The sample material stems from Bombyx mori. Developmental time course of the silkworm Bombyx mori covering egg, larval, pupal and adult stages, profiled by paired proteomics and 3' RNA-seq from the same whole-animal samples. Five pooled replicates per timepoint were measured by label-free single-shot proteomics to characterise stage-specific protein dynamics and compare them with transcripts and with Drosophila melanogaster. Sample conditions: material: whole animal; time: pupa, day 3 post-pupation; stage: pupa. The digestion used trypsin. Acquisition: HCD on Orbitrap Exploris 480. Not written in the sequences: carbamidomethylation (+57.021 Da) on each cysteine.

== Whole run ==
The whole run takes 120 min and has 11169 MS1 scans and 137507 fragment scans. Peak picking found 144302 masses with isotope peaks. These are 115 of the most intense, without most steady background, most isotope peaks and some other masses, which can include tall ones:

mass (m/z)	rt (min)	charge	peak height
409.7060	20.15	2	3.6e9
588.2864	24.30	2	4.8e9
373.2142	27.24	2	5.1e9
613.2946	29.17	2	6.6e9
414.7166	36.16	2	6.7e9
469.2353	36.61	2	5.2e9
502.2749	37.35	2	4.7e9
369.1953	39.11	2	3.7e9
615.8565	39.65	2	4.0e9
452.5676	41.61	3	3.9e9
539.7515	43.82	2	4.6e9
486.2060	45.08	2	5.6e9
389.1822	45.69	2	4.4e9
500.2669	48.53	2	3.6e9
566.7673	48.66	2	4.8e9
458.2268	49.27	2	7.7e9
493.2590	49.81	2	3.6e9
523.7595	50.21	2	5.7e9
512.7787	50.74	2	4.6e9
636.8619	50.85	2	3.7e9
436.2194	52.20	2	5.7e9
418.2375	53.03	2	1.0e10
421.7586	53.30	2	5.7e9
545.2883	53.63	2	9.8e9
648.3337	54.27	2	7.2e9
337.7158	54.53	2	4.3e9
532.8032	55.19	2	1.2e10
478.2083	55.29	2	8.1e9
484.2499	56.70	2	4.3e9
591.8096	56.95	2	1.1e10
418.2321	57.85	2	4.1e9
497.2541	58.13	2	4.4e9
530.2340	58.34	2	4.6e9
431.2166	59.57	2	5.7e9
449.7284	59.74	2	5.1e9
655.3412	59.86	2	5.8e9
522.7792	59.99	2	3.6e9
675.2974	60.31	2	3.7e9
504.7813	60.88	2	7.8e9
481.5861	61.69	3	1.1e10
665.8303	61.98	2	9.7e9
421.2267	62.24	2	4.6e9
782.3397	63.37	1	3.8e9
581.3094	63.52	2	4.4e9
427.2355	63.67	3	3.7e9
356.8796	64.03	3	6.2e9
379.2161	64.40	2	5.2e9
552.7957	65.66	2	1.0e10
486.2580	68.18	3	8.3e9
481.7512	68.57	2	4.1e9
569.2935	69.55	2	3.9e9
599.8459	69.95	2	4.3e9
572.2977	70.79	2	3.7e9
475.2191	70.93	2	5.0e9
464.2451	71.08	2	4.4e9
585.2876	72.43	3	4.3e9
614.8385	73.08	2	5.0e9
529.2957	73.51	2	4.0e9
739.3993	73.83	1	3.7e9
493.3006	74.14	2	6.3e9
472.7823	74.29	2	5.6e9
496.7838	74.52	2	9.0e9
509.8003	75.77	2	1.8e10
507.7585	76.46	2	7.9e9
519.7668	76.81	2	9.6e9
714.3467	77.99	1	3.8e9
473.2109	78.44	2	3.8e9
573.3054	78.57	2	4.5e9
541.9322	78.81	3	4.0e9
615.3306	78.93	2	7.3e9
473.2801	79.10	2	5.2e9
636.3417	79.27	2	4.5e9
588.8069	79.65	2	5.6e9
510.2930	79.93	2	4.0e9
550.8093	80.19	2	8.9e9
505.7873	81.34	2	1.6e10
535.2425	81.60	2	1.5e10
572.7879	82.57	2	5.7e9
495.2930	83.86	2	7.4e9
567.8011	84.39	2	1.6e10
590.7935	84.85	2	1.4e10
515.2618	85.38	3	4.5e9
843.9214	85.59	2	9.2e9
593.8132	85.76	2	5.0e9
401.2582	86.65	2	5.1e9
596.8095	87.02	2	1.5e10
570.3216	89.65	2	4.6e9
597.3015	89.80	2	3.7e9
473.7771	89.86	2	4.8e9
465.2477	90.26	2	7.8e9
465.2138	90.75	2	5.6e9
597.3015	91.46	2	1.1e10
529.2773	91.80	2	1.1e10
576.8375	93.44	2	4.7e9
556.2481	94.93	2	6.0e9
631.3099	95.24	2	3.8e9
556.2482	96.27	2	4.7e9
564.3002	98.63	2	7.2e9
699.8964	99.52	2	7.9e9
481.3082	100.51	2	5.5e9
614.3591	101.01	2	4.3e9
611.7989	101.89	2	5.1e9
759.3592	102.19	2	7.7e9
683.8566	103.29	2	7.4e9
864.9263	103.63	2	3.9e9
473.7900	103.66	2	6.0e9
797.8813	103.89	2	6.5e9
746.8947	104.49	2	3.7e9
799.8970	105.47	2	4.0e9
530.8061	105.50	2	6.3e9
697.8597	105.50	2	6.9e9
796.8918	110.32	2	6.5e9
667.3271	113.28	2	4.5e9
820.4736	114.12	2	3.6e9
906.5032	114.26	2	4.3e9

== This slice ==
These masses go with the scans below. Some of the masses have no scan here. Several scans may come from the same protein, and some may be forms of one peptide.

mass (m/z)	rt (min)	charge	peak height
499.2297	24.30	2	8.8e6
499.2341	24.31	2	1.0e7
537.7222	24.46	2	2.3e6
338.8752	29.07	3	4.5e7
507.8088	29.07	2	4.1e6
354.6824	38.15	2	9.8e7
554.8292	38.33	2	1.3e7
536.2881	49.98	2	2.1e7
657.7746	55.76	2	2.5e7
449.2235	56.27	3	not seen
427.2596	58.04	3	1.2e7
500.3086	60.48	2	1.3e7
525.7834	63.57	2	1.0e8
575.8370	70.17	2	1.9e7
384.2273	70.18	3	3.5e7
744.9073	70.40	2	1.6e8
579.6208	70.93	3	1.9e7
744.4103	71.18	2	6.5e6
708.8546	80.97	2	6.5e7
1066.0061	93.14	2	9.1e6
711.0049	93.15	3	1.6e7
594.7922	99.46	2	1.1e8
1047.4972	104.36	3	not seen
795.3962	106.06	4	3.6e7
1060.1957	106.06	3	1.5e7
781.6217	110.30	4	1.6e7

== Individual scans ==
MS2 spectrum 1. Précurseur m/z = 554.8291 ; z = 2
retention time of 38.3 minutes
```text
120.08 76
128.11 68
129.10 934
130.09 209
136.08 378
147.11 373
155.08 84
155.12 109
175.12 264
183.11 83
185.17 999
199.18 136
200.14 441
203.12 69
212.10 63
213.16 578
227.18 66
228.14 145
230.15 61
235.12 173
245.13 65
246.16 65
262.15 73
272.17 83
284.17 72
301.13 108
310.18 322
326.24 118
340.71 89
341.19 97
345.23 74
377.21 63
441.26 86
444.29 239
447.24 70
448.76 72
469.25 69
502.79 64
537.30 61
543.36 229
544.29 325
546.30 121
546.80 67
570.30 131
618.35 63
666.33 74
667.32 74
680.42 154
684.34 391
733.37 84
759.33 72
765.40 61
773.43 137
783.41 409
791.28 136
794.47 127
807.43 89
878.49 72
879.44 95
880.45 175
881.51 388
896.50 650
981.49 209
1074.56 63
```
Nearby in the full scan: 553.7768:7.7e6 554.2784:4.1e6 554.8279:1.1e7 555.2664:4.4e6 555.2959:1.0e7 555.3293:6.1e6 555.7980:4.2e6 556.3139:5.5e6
Interpretation: VILVNTQGHK 99%
Labelled peaks:
y1: 147.11
y2: 284.17
y3: 341.19
y4: 469.25
y5: 570.30
y6: 684.34
y7: 783.41
y8: 896.50
b2: 213.16
b3: 326.24
y1-H2O: 129.10
y1-NH3: 130.09
y6-H2O: 666.33
y6-NH3: 667.32
y7-H2O: 765.40
y8-H2O: 878.49
a2: 185.17
Likely co-fragmented peptide: KTFDLQTEK, charge 2, m/z 555.30; its peaks: b2 230.15, y3 377.21, y6 733.37, y7 880.45, y8 981.49

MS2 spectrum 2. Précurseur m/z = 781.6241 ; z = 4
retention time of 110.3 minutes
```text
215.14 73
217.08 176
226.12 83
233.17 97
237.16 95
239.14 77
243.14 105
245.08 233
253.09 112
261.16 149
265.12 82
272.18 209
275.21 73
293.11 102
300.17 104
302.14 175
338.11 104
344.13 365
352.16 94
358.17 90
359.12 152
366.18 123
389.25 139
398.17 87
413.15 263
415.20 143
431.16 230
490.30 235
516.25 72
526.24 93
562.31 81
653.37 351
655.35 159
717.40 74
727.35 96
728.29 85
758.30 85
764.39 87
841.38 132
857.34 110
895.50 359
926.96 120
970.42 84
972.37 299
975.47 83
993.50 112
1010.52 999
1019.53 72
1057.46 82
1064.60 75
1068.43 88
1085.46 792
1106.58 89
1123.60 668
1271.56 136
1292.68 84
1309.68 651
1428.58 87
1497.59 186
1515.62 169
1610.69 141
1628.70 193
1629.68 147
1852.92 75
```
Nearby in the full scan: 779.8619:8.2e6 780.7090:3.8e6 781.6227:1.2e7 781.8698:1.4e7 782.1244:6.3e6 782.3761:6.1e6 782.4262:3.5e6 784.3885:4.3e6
Interpretation: SVDENFDVHDIPMDSIWLDIEYTNKK 90%
Labelled peaks:
y2: 275.21
y3: 389.25
y4: 490.30
y5: 653.37
y7: 895.50
y8: 1010.52
y9: 1123.60
y9++: 562.31
y10: 1309.68
y10++: 655.35
y15: 1852.92
y15++: 926.96
b3: 302.14
b11: 1271.56
y6-H2O: 764.39
y8-NH3: 993.50
y9-NH3: 1106.58
y10-NH3: 1292.68
int DE-CO: 217.08
int DE: 245.08
int HD: 253.09
int YT: 265.12
int IW-CO: 272.18
int EY: 293.11
int IW: 300.17
int PMD: 344.13
int DVH: 352.16
int DIE: 358.17
int DEN: 359.12
int HDI: 366.18
int WLD: 415.20
int PMDS: 431.16

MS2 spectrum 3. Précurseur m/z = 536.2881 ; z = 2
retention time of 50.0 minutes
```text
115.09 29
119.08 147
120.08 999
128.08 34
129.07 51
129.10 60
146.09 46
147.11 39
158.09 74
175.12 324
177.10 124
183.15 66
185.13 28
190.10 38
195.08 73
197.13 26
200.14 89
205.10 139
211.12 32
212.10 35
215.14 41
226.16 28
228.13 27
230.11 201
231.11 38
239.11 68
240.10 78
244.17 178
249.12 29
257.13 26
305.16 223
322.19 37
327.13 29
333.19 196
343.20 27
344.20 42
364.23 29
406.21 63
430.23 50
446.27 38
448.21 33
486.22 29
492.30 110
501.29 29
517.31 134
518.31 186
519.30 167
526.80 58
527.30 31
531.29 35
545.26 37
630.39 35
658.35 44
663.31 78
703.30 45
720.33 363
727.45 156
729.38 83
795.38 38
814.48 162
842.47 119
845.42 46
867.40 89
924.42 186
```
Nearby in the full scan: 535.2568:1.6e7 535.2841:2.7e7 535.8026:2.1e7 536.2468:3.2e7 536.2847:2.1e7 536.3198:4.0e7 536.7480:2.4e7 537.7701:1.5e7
Interpretation: TQLALDGEPK 90%
Labelled peaks:
y1: 147.11
y2: 244.17
y4: 430.23
y5: 545.26
y6: 658.35
y7: 729.38
y8: 842.47
b2: 230.11
b3: 343.20
y1-H2O: 129.10
y2-H2O: 226.16
b2-H2O: 212.10
Likely co-fragmented peptide: QQSPIAISAR, charge 2, m/z 535.80; its peaks: y1 175.12, b2 257.13, y3 333.19, y4 446.27, y5 517.31, y6 630.39, y7 727.45, y8 814.48

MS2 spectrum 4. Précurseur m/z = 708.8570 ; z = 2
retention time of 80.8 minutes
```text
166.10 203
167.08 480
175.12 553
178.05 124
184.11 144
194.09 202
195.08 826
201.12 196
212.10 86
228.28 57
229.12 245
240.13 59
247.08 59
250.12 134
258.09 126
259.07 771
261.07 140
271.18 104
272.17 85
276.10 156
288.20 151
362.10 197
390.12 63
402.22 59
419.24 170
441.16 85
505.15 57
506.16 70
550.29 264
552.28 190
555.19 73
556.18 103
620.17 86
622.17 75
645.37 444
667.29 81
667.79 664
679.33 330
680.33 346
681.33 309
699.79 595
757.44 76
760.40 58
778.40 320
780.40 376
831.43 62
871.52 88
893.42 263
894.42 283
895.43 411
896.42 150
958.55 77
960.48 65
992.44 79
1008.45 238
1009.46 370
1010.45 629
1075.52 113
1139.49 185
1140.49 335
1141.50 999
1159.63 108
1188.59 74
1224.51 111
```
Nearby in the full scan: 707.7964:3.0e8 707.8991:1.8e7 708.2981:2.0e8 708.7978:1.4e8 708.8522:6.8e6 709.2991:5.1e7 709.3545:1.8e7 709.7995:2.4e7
Interpretation: VELDEADPLYPR 90%
Labelled peaks:
y1: 175.12
y2: 272.17
y5: 645.37
y6: 760.40
y8: 960.48
y9: 1075.52
y10: 1188.59
b2: 229.12
a2: 201.12
Likely co-fragmented peptide: QM[Oxidation]MDDVEMMIR, charge 2, m/z 707.79; its peaks: b2 276.10, y2 288.20, y3 419.24, y4 550.29, y5 679.33, y6 778.40, y7 893.42, y8 1008.45, y9 1139.49

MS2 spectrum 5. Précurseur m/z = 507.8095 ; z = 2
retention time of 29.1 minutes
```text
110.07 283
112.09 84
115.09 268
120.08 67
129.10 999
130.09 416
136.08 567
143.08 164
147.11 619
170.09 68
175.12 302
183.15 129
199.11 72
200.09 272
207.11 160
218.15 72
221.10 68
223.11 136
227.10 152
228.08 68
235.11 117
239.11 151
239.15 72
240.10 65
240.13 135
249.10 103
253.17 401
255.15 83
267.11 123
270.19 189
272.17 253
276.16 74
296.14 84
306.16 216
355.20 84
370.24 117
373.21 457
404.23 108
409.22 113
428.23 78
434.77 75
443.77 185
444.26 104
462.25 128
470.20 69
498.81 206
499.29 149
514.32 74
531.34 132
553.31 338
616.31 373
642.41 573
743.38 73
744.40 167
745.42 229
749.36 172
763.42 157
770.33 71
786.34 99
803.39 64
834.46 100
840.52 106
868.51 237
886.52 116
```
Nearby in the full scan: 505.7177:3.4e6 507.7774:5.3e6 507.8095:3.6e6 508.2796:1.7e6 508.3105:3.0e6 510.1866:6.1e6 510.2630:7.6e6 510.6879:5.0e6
Interpretation: LRPFKPEK 98%
Labelled peaks:
y1: 147.11
y2: 276.16
y3: 373.21
y6: 745.42
b2: 270.19
b4: 514.32
b5: 642.41
b6++: 370.24
b7: 868.51
y1-H2O: 129.10
y1-NH3: 130.09
y3-H2O: 355.20
b2-NH3: 253.17
a7: 840.52
precursor-H2O++: 498.81
Imm-R-NH3: 112.09
Imm-F: 120.08

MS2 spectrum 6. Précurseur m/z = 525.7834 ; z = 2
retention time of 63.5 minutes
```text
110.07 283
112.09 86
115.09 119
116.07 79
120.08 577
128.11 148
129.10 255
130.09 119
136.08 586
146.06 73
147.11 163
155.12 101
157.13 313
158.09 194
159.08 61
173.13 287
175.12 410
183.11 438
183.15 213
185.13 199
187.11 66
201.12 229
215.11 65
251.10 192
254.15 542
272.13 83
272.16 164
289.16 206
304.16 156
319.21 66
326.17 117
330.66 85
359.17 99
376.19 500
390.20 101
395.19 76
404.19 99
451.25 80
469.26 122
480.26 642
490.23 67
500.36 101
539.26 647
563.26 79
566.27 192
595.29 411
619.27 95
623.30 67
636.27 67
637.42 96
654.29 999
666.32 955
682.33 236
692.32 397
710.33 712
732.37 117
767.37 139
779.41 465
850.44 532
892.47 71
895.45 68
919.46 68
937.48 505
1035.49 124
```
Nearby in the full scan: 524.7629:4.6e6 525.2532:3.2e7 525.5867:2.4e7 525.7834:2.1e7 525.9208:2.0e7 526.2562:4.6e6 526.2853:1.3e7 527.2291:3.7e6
Interpretation: LSALADGTFR 99%
Labelled peaks:
y1: 175.12
y4: 480.26
y5: 595.29
y6: 666.32
y7: 779.41
y8: 850.44
y9: 937.48
b2: 201.12
b3: 272.16
y1-NH3: 158.09
y9-H2O: 919.46
b2-H2O: 183.11
b3-H2O: 254.15
a2: 173.13
int AL-CO: 157.13
int SA: 159.08
int AL: 185.13
Imm-R-NH3: 112.09
Imm-F: 120.08

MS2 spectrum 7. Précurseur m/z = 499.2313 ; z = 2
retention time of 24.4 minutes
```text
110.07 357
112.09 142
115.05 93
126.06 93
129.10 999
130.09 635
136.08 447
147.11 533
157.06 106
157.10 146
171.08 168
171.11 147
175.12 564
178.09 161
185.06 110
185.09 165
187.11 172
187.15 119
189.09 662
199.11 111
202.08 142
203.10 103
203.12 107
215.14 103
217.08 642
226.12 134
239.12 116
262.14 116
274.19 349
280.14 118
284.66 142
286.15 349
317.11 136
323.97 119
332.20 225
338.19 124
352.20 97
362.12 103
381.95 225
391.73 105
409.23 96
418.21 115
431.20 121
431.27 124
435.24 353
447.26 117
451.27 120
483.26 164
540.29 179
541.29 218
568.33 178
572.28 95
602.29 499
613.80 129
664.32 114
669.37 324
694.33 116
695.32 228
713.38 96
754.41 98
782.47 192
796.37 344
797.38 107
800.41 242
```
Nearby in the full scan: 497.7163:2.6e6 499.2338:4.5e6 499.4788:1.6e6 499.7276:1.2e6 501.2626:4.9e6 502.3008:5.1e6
Interpretation: TTTSGDPYR 60%
Labelled peaks:
y1: 175.12
y2: 338.19
y3: 435.24
y6: 694.33
b2: 203.10
y3-NH3: 418.21
b2-H2O: 185.09
Imm-R-NH3: 112.09
Imm-Y: 136.08

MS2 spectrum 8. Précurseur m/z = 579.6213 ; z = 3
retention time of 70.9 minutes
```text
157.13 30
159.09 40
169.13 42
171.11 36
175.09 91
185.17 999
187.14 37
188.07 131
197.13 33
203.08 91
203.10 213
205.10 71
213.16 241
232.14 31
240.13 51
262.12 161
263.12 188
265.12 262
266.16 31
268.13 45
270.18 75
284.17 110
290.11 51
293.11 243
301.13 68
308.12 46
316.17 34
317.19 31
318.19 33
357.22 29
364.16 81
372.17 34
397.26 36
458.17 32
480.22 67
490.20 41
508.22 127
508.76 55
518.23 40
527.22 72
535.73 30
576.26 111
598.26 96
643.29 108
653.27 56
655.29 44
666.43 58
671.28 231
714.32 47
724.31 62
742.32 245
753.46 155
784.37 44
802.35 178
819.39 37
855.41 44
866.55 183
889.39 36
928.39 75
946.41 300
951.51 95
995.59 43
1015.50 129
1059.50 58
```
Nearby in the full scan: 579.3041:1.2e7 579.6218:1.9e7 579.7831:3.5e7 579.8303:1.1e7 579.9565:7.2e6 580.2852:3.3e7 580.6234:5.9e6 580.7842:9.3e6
Interpretation: MAIYGSVPVM[Oxidation]YAHGPK 90%
Labelled peaks:
y7: 819.39
y9: 1015.50
b2: 203.08
b3: 316.17
y7-NH3: 802.35
y9-CH4SO: 951.51
a2: 175.09
Likely co-fragmented peptide: YELSGVLLHK, charge 2, m/z 579.83; its peaks: y2 284.17, b2 293.11, y3 397.26, y6 666.43, y7 753.46, y8 866.55, y9 995.59

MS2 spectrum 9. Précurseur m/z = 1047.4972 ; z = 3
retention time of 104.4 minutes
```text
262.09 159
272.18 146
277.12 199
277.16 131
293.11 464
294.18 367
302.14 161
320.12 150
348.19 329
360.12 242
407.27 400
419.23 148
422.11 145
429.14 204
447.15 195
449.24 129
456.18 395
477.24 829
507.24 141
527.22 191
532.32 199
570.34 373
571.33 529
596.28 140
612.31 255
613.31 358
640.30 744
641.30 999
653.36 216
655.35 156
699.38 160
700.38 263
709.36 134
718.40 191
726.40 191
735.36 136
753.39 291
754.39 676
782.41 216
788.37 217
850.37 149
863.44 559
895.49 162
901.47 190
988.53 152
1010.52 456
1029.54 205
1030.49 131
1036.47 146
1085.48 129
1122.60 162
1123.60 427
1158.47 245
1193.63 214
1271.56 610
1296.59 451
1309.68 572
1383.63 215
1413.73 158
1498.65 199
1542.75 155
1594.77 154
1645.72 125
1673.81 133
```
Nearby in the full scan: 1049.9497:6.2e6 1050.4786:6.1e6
Interpretation: SVDENFDVHDIPM[Oxidation]DSIWLDIEYTNKK with an M+1 precursor 85%
Labelled peaks:
y5: 653.36
y6: 782.41
y7: 895.49
y8: 1010.52
y9: 1123.60
y10: 1309.68
b3: 302.14
b10: 1158.47
b11: 1271.56
b5-H2O: 527.22

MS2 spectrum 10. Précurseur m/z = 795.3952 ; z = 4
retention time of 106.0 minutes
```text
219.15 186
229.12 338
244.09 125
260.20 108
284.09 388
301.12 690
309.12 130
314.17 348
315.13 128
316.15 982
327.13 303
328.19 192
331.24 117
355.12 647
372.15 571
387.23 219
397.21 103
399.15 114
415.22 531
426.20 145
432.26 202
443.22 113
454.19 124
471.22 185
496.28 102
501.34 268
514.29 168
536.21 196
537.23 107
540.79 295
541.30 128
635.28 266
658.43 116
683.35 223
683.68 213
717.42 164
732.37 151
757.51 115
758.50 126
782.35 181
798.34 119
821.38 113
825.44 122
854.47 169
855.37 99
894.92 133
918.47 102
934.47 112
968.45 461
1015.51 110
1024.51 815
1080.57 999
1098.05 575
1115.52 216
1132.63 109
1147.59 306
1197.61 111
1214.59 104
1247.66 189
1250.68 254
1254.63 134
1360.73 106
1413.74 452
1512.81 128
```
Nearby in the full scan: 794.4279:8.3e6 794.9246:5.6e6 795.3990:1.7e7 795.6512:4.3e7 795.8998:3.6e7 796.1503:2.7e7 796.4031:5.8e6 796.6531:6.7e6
Interpretation: GNEAVSLDVVFPDADHVYGIPEHTDGLALK 98%
Labelled peaks:
y2: 260.20
y3: 331.24
y5: 501.34
y7: 717.42
y8: 854.47
y10: 1080.57
y10++: 540.79
y12: 1250.68
y13: 1413.74
y14: 1512.81
y15++: 825.44
y17++: 918.47
y19++: 1024.51
y20++: 1098.05
y20+++: 732.37
y21++: 1147.59
y23++: 1254.63
b3: 301.12
b4: 372.15
b5: 471.22
y19-H2O++: 1015.51
b3-NH3: 284.09
b4-NH3: 355.12
b5-NH3: 454.19
a5: 443.22
int LD: 229.12
int NE: 244.09
int DVV: 314.17
int NEA: 315.13
int SLD: 316.15
int LDV: 328.19
int GIPE: 397.21
int PDAD: 399.15
int VSLD: 415.22
int PDADH: 536.21
int PDADHV: 635.28

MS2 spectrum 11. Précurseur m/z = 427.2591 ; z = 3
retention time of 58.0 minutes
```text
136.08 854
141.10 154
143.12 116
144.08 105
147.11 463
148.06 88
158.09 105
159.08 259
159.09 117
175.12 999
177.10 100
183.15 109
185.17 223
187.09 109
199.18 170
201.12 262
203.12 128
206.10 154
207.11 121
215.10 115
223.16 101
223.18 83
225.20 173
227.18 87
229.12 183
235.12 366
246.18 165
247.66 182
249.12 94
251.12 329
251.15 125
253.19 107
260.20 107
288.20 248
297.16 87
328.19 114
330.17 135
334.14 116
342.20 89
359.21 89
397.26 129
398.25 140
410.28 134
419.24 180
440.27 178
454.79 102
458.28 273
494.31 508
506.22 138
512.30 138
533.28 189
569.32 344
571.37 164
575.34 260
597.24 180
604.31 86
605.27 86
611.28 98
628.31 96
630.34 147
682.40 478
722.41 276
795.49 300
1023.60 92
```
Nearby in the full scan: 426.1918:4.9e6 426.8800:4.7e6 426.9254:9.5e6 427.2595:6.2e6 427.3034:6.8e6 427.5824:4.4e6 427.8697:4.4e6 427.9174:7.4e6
Interpretation: KMVVIVDPHIK with an M+1 precursor 99%
Labelled peaks:
y1: 147.11
y2: 260.20
y3: 397.26
y4: 494.31
y4++: 247.66
b3: 359.21
b4: 458.28
b5: 571.37
b4-H2O: 440.27

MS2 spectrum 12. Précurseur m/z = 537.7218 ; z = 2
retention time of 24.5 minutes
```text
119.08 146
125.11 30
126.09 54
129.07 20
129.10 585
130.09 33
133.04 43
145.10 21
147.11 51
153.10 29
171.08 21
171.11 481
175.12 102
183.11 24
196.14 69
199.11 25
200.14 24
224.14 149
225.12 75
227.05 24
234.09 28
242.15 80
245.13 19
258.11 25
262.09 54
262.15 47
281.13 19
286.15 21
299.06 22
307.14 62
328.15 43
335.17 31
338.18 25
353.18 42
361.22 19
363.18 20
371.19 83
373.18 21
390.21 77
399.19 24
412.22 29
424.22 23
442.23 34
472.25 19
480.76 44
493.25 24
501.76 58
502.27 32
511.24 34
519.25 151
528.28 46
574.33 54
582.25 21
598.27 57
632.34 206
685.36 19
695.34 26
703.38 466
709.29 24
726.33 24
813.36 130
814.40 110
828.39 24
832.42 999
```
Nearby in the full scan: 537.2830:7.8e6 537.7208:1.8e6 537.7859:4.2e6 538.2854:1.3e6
Interpretation: TCSQSGFCK 90%
Labelled peaks:
y1: 147.11
y2: 307.14
y4: 511.24
y5: 598.27
y6: 726.33
y7: 813.36
b2: 262.09
y1-H2O: 129.10
y1-NH3: 130.09
y6-NH3: 709.29
a2: 234.09
Imm-C(cam): 133.04

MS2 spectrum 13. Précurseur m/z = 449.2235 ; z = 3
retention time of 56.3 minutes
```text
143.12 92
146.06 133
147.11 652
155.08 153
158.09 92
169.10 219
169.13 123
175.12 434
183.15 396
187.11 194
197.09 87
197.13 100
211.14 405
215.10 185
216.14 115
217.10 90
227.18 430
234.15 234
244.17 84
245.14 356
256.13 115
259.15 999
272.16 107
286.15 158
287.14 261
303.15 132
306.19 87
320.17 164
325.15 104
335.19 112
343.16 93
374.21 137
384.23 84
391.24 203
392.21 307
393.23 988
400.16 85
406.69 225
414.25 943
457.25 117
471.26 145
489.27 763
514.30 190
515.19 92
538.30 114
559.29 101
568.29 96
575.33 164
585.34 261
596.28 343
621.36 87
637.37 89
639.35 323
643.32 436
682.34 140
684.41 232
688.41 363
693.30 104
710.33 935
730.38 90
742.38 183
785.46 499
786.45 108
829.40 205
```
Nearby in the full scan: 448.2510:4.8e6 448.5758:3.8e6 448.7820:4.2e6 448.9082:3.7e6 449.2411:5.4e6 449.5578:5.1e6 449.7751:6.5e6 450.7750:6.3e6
Interpretation: YRFENFPGTSK 99%
Labelled peaks:
y1: 147.11
y2: 234.15
y3: 335.19
y4: 392.21
y5: 489.27
y5++: 245.14
b2: 320.17
b4: 596.28
b5: 710.33
y2-H2O: 216.14
y4-H2O: 374.21
y5-H2O: 471.26
b2-NH3: 303.15
b5-NH3: 693.30
a4: 568.29
a5: 682.34
int PGT: 256.13
int PGTS: 343.16

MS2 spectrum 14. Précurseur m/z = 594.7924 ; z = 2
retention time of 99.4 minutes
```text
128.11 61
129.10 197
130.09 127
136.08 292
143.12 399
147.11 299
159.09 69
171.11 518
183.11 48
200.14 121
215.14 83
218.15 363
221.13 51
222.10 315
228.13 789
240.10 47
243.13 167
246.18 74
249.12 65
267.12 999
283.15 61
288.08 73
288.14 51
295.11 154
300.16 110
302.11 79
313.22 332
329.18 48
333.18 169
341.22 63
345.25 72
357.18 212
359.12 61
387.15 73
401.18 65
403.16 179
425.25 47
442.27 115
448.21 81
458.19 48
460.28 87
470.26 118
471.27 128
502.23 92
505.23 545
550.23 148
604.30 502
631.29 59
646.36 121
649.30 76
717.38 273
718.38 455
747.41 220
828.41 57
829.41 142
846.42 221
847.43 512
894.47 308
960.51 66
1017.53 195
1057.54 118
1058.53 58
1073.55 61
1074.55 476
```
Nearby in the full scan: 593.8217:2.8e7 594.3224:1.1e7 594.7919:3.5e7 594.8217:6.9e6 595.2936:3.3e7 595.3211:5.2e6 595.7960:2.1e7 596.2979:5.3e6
Interpretation: MYFTWDVVK 99%
Labelled peaks:
y1: 147.11
y2: 246.18
y3: 345.25
y4: 460.28
y5: 646.36
y6: 747.41
y7: 894.47
y8: 1057.54
b2: 295.11
y1-H2O: 129.10
y1-NH3: 130.09
y4-H2O: 442.27
a2: 267.12
int WDV: 401.18
int TWD: 403.16
int TWDV: 502.23
int FTWD: 550.23
Imm-Y: 136.08
Imm-W: 159.09

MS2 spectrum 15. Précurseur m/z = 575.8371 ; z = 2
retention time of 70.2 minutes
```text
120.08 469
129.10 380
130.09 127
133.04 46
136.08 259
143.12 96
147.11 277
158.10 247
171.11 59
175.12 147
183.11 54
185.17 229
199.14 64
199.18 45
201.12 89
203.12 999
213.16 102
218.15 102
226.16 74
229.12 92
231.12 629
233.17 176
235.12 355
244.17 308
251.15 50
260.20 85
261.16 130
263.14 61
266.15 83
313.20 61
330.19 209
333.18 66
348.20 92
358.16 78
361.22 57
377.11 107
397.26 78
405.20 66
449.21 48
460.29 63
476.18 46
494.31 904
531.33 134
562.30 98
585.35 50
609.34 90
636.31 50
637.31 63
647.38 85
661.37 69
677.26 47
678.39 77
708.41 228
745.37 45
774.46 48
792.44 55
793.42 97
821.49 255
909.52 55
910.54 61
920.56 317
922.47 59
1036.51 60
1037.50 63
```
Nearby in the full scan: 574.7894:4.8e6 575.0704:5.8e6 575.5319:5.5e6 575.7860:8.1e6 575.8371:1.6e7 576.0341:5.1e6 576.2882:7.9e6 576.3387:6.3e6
Interpretation: MVVIVDPHIK 99%
Labelled peaks:
y1: 147.11
y2: 260.20
y3: 397.26
y4: 494.31
y5: 609.34
y6: 708.41
y7: 821.49
y8: 920.56
b2: 231.12
b3: 330.19
y1-H2O: 129.10
y1-NH3: 130.09
a2: 203.12
int VI-CO: 185.17
int VV: 199.14
int VI: 213.16
int PH: 235.12
int HI: 251.15
int PHI: 348.20
int VDPH: 449.21

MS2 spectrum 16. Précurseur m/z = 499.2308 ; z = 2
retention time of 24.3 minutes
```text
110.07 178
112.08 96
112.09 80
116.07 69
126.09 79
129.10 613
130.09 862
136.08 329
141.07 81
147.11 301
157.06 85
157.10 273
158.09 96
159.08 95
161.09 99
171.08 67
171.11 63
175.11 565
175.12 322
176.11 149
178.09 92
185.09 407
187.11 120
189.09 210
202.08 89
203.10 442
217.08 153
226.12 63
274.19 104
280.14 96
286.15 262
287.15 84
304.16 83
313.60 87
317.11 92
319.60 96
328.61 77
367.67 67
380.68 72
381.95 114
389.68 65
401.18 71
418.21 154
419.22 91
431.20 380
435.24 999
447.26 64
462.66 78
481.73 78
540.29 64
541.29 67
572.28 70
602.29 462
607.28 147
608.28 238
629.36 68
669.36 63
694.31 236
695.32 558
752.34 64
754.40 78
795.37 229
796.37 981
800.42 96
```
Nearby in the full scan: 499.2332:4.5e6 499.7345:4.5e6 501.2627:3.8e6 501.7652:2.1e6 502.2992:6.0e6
Interpretation: TTTSGDPYR 75%
Labelled peaks:
y1: 175.12
y3: 435.24
y5: 607.28
y6: 694.31
y7: 795.37
b2: 203.10
y1-NH3: 158.09
y3-NH3: 418.21
b2-H2O: 185.09
a2: 175.11
Imm-R-NH3: 112.09
Imm-Y: 136.08
a2 13C: 176.11

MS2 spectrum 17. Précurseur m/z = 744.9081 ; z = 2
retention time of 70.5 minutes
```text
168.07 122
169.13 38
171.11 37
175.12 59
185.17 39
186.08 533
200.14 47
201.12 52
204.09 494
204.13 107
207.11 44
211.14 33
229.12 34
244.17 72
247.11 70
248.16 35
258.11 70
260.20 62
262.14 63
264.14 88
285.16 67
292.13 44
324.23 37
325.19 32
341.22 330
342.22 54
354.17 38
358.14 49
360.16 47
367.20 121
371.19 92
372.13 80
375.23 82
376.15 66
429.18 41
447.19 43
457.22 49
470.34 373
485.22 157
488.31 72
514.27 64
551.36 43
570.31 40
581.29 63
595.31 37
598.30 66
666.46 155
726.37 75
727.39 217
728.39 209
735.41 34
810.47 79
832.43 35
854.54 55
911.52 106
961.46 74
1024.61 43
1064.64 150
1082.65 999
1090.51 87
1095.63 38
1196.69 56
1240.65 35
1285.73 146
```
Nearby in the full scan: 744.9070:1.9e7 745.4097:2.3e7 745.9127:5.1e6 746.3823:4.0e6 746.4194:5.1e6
Interpretation: QYTALTGTTPLPPK with an M+1 precursor 98%
Labelled peaks:
y2: 244.17
y3: 341.22
y5: 551.36
y8: 810.47
y9: 911.52
y10: 1024.61
y11: 1095.63
y12: 1196.69
b2: 292.13
b3-NH3: 376.15
b4-NH3: 447.19
a2: 264.14
precursor-H2O++: 735.41

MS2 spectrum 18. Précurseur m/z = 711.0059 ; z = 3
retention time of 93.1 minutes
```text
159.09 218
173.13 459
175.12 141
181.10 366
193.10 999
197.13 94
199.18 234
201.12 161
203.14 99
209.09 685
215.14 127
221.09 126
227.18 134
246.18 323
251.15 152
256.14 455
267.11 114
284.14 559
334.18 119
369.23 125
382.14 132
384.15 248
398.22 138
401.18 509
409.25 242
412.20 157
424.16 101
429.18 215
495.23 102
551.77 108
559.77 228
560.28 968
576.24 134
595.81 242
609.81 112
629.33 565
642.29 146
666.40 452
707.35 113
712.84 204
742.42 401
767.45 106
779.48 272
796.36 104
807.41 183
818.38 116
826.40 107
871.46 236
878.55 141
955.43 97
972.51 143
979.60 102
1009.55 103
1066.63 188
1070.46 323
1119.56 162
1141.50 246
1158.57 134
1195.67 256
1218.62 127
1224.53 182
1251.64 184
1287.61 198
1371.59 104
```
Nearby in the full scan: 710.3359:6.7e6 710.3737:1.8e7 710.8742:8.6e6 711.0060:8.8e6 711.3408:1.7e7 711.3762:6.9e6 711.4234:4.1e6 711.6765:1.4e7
Interpretation: EPGYFLHEDATELGYYVK 99%
Labelled peaks:
y2: 246.18
y3: 409.25
y5: 629.33
y6: 742.42
y7: 871.46
y8: 972.51
y10: 1158.57
y11: 1287.61
y12++: 712.84
b6: 707.35
b2-H2O: 209.09
b4-H2O: 429.18
b5-H2O: 576.24
b7-H2O: 826.40
b8-H2O: 955.43
b9-H2O: 1070.46
b10-H2O: 1141.50
b12-H2O: 1371.59
int LGY: 334.18
int HED: 382.14
int GYY: 384.15
int FLH: 398.22
Likely co-fragmented peptide: LIESTVLPSLPPR, charge 2, m/z 711.42; its peaks: y1 175.12, b2 227.18, y3 369.23, y6 666.40, y7 779.48, y8 878.55, y9 979.60, y10 1066.63, y11 1195.67

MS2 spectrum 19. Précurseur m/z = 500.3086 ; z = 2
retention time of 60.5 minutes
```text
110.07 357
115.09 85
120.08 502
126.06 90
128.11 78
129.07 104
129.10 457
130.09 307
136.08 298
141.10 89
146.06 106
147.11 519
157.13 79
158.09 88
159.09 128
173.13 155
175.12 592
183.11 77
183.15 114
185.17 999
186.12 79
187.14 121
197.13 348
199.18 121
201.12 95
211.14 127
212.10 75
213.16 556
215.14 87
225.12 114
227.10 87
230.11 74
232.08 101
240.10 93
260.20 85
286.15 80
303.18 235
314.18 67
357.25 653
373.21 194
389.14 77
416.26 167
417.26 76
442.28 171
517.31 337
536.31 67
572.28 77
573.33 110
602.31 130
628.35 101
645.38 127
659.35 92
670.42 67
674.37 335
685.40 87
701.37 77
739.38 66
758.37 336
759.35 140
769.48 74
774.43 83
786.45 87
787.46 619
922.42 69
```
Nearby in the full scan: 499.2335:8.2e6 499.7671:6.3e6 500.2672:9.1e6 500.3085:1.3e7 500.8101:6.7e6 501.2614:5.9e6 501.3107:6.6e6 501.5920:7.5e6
Interpretation: VIITSEPLK 99%
Labelled peaks:
y1: 147.11
y2: 260.20
y3: 357.25
y5: 573.33
y6: 674.37
y7: 787.46
b2: 213.16
y1-H2O: 129.10
y1-NH3: 130.09
a2: 185.17

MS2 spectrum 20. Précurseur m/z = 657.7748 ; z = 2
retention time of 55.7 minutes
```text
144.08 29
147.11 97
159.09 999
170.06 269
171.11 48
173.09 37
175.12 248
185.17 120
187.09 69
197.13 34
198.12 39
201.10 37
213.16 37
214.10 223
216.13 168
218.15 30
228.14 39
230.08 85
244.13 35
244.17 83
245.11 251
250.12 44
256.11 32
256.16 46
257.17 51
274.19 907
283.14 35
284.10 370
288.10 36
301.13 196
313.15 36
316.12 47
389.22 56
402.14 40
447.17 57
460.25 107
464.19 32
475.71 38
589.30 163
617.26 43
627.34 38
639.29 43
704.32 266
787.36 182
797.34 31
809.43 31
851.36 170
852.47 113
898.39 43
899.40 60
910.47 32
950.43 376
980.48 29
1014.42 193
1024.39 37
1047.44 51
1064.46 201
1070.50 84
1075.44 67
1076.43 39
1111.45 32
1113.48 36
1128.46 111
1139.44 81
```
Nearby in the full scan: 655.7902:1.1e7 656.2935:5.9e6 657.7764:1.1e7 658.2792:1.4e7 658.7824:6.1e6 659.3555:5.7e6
Interpretation: WNYM[Oxidation]DEADVR 99%
Labelled peaks:
y1: 175.12
y2: 274.19
y3: 389.22
y4: 460.25
y5: 589.30
y6: 704.32
y7: 851.36
y8: 1014.42
y9: 1128.46
b2: 301.13
b3: 464.19
y7-CH4SO: 787.36
y8-CH4SO: 950.43
y9-CH4SO: 1064.46
y9-NH3: 1111.45
b2-NH3: 284.10
b3-NH3: 447.17
b9-CH4SO: 1076.43
int DEA: 316.12
Imm-W: 159.09

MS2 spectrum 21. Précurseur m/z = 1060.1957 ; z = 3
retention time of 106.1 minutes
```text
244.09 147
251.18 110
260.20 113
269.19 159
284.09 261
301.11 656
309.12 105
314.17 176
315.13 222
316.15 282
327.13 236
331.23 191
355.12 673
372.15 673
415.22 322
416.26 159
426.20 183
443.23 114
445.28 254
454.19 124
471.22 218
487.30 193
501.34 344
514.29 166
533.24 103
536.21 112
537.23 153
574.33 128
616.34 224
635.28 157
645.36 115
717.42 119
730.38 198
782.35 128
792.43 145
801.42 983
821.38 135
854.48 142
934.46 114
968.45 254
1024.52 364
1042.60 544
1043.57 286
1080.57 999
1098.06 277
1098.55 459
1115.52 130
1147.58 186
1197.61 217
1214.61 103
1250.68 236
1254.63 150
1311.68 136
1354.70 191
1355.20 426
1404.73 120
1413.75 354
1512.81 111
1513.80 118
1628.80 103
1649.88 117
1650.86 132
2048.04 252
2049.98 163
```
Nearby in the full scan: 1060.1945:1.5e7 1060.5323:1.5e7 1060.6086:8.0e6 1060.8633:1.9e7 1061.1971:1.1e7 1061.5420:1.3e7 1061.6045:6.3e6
The same neutral mass as scan 10, at another charge and at about the same time. Shared peaks include that scan's y10, y12, y13, y14, y19++, y20++, y21++ and y23++.
Interpretation: GNEAVSLDVVFPDADHVYGIPEHTDGLALK 98%
Labelled peaks:
y2: 260.20
y3: 331.23
y5: 501.34
y5++: 251.18
y7: 717.42
y8: 854.48
y10: 1080.57
y12: 1250.68
y13: 1413.75
y14: 1512.81
y15: 1649.88
y19: 2048.04
y19++: 1024.52
y20++: 1098.06
y21++: 1147.58
y23++: 1254.63
y25++: 1354.70
b3: 301.11
b4: 372.15
b5: 471.22
b21++: 1098.55
b3-NH3: 284.09
b4-NH3: 355.12
b5-NH3: 454.19
a5: 443.23
int NE: 244.09
int DVV: 314.17
int NEA: 315.13
int SLD: 316.15
int VSLD: 415.22
int PDADH: 536.21
int PDADHV: 635.28
y25++ 13C: 1355.20

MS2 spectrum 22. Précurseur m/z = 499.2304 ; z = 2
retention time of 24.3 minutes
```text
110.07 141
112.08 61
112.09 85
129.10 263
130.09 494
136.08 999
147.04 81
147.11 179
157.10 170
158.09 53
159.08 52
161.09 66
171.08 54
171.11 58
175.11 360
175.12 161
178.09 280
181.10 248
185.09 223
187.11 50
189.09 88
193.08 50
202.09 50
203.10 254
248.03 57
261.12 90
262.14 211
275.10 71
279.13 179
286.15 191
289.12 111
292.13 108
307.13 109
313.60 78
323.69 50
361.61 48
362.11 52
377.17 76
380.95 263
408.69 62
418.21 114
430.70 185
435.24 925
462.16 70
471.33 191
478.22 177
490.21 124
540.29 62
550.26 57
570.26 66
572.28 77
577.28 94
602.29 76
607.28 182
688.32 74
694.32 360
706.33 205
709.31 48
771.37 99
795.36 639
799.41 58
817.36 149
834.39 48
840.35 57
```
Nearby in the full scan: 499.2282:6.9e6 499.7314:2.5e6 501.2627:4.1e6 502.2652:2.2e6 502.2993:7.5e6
Interpretation: TTTSGDPYR 90%
Labelled peaks:
y1: 175.12
y3: 435.24
y5: 607.28
y6: 694.32
y7: 795.36
b2: 203.10
y1-NH3: 158.09
y3-NH3: 418.21
b2-H2O: 185.09
a2: 175.11
int TS-CO: 161.09
int TS-H2O: 171.08
int TS: 189.09
int PY: 261.12
Imm-R-NH3: 112.09
Imm-Y: 136.08

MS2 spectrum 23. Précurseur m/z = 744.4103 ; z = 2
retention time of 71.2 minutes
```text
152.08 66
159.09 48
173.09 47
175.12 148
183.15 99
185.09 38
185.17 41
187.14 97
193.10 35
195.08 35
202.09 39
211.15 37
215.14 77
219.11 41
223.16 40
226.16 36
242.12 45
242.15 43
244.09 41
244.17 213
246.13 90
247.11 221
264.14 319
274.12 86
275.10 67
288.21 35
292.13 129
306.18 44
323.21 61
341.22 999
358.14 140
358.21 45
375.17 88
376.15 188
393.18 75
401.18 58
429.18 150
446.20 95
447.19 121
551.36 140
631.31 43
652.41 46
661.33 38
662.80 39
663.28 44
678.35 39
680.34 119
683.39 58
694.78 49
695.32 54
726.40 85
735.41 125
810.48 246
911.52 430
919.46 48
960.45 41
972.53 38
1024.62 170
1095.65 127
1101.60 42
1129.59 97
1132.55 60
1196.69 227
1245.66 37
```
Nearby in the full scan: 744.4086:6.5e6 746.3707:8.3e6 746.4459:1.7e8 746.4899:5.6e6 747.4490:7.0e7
Interpretation: QYTALTGTTPLPPK 99%
Labelled peaks:
y2: 244.17
y3: 341.22
y5: 551.36
y6: 652.41
y8: 810.48
y9: 911.52
y11: 1095.65
y12: 1196.69
b2: 292.13
b3: 393.18
b6: 678.35
y2-H2O: 226.16
y3-H2O: 323.21
b2-H2O: 274.12
b2-NH3: 275.10
b3-H2O: 375.17
b3-NH3: 376.15
b4-H2O: 446.20
b4-NH3: 447.19
b9-H2O: 919.46
b11-H2O: 1129.59
a2: 264.14
precursor-H2O++: 735.41
int TA: 173.09
int PL-CO: 183.15
int LT-CO: 187.14
int PL: 211.15
int LT: 215.14

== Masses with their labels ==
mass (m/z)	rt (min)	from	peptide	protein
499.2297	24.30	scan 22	TTTSGDPYR	Glucosidase II subunit alpha (L8B8U1)
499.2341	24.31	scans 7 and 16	TTTSGDPYR (uncertain)	Glucosidase II subunit alpha (L8B8U1), if the peptide is right
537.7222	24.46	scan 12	TCSQSGFCK	Glucosidase II subunit alpha (L8B8U1)
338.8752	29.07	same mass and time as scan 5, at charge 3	LRPFKPEK	Glucosidase II subunit alpha (L8B8U1)
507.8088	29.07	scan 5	LRPFKPEK	Glucosidase II subunit alpha (L8B8U1)
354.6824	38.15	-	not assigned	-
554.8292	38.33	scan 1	VILVNTQGHK	Glucosidase II subunit alpha (L8B8U1)
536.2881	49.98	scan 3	TQLALDGEPK	Glucosidase II subunit alpha (L8B8U1)
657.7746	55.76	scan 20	WNYM[Oxidation]DEADVR	Glucosidase II subunit alpha (L8B8U1)
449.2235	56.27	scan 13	YRFENFPGTSK	Glucosidase II subunit alpha (L8B8U1)
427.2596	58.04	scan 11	KMVVIVDPHIK with an M+1 precursor	Glucosidase II subunit alpha (L8B8U1)
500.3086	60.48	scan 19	VIITSEPLK	Glucosidase II subunit alpha (L8B8U1)
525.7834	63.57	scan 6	LSALADGTFR	Glucosidase II subunit alpha (L8B8U1)
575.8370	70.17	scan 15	MVVIVDPHIK	Glucosidase II subunit alpha (L8B8U1)
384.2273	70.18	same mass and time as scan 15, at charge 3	MVVIVDPHIK	Glucosidase II subunit alpha (L8B8U1)
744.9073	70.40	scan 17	QYTALTGTTPLPPK with an M+1 precursor	Glucosidase II subunit alpha (L8B8U1)
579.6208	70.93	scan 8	MAIYGSVPVM[Oxidation]YAHGPK	Glucosidase II subunit alpha (L8B8U1)
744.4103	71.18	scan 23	QYTALTGTTPLPPK	Glucosidase II subunit alpha (L8B8U1)
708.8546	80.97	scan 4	VELDEADPLYPR	Glucosidase II subunit alpha (L8B8U1)
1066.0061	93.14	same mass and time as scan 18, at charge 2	EPGYFLHEDATELGYYVK	Glucosidase II subunit alpha (L8B8U1)
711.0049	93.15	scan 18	EPGYFLHEDATELGYYVK	Glucosidase II subunit alpha (L8B8U1)
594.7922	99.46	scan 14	MYFTWDVVK	Glucosidase II subunit alpha (L8B8U1)
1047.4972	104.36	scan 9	SVDENFDVHDIPM[Oxidation]DSIWLDIEYTNKK with an M+1 precursor	Glucosidase II subunit alpha (L8B8U1)
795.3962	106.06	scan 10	GNEAVSLDVVFPDADHVYGIPEHTDGLALK	Glucosidase II subunit alpha (L8B8U1)
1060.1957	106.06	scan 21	GNEAVSLDVVFPDADHVYGIPEHTDGLALK	Glucosidase II subunit alpha (L8B8U1)
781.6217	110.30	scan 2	SVDENFDVHDIPMDSIWLDIEYTNKK	Glucosidase II subunit alpha (L8B8U1)

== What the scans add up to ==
- Scans 1, 2, 3, 4, 5, 6, 8, 9, 10, 11, 12, 13, 14, 15, 17, 18, 19, 20, 21, 22 and 23: 18 peptides of Glucosidase II subunit alpha (101739156, L8B8U1). These scans cover residues 27-35, 37-44, 85-106, 109-118, 132-150, 214-252, 267-282, 350-363, 373-417, 434-444, 446-463 and 497-507 of its 925 residues. Scans 7 and 16 may belong here too.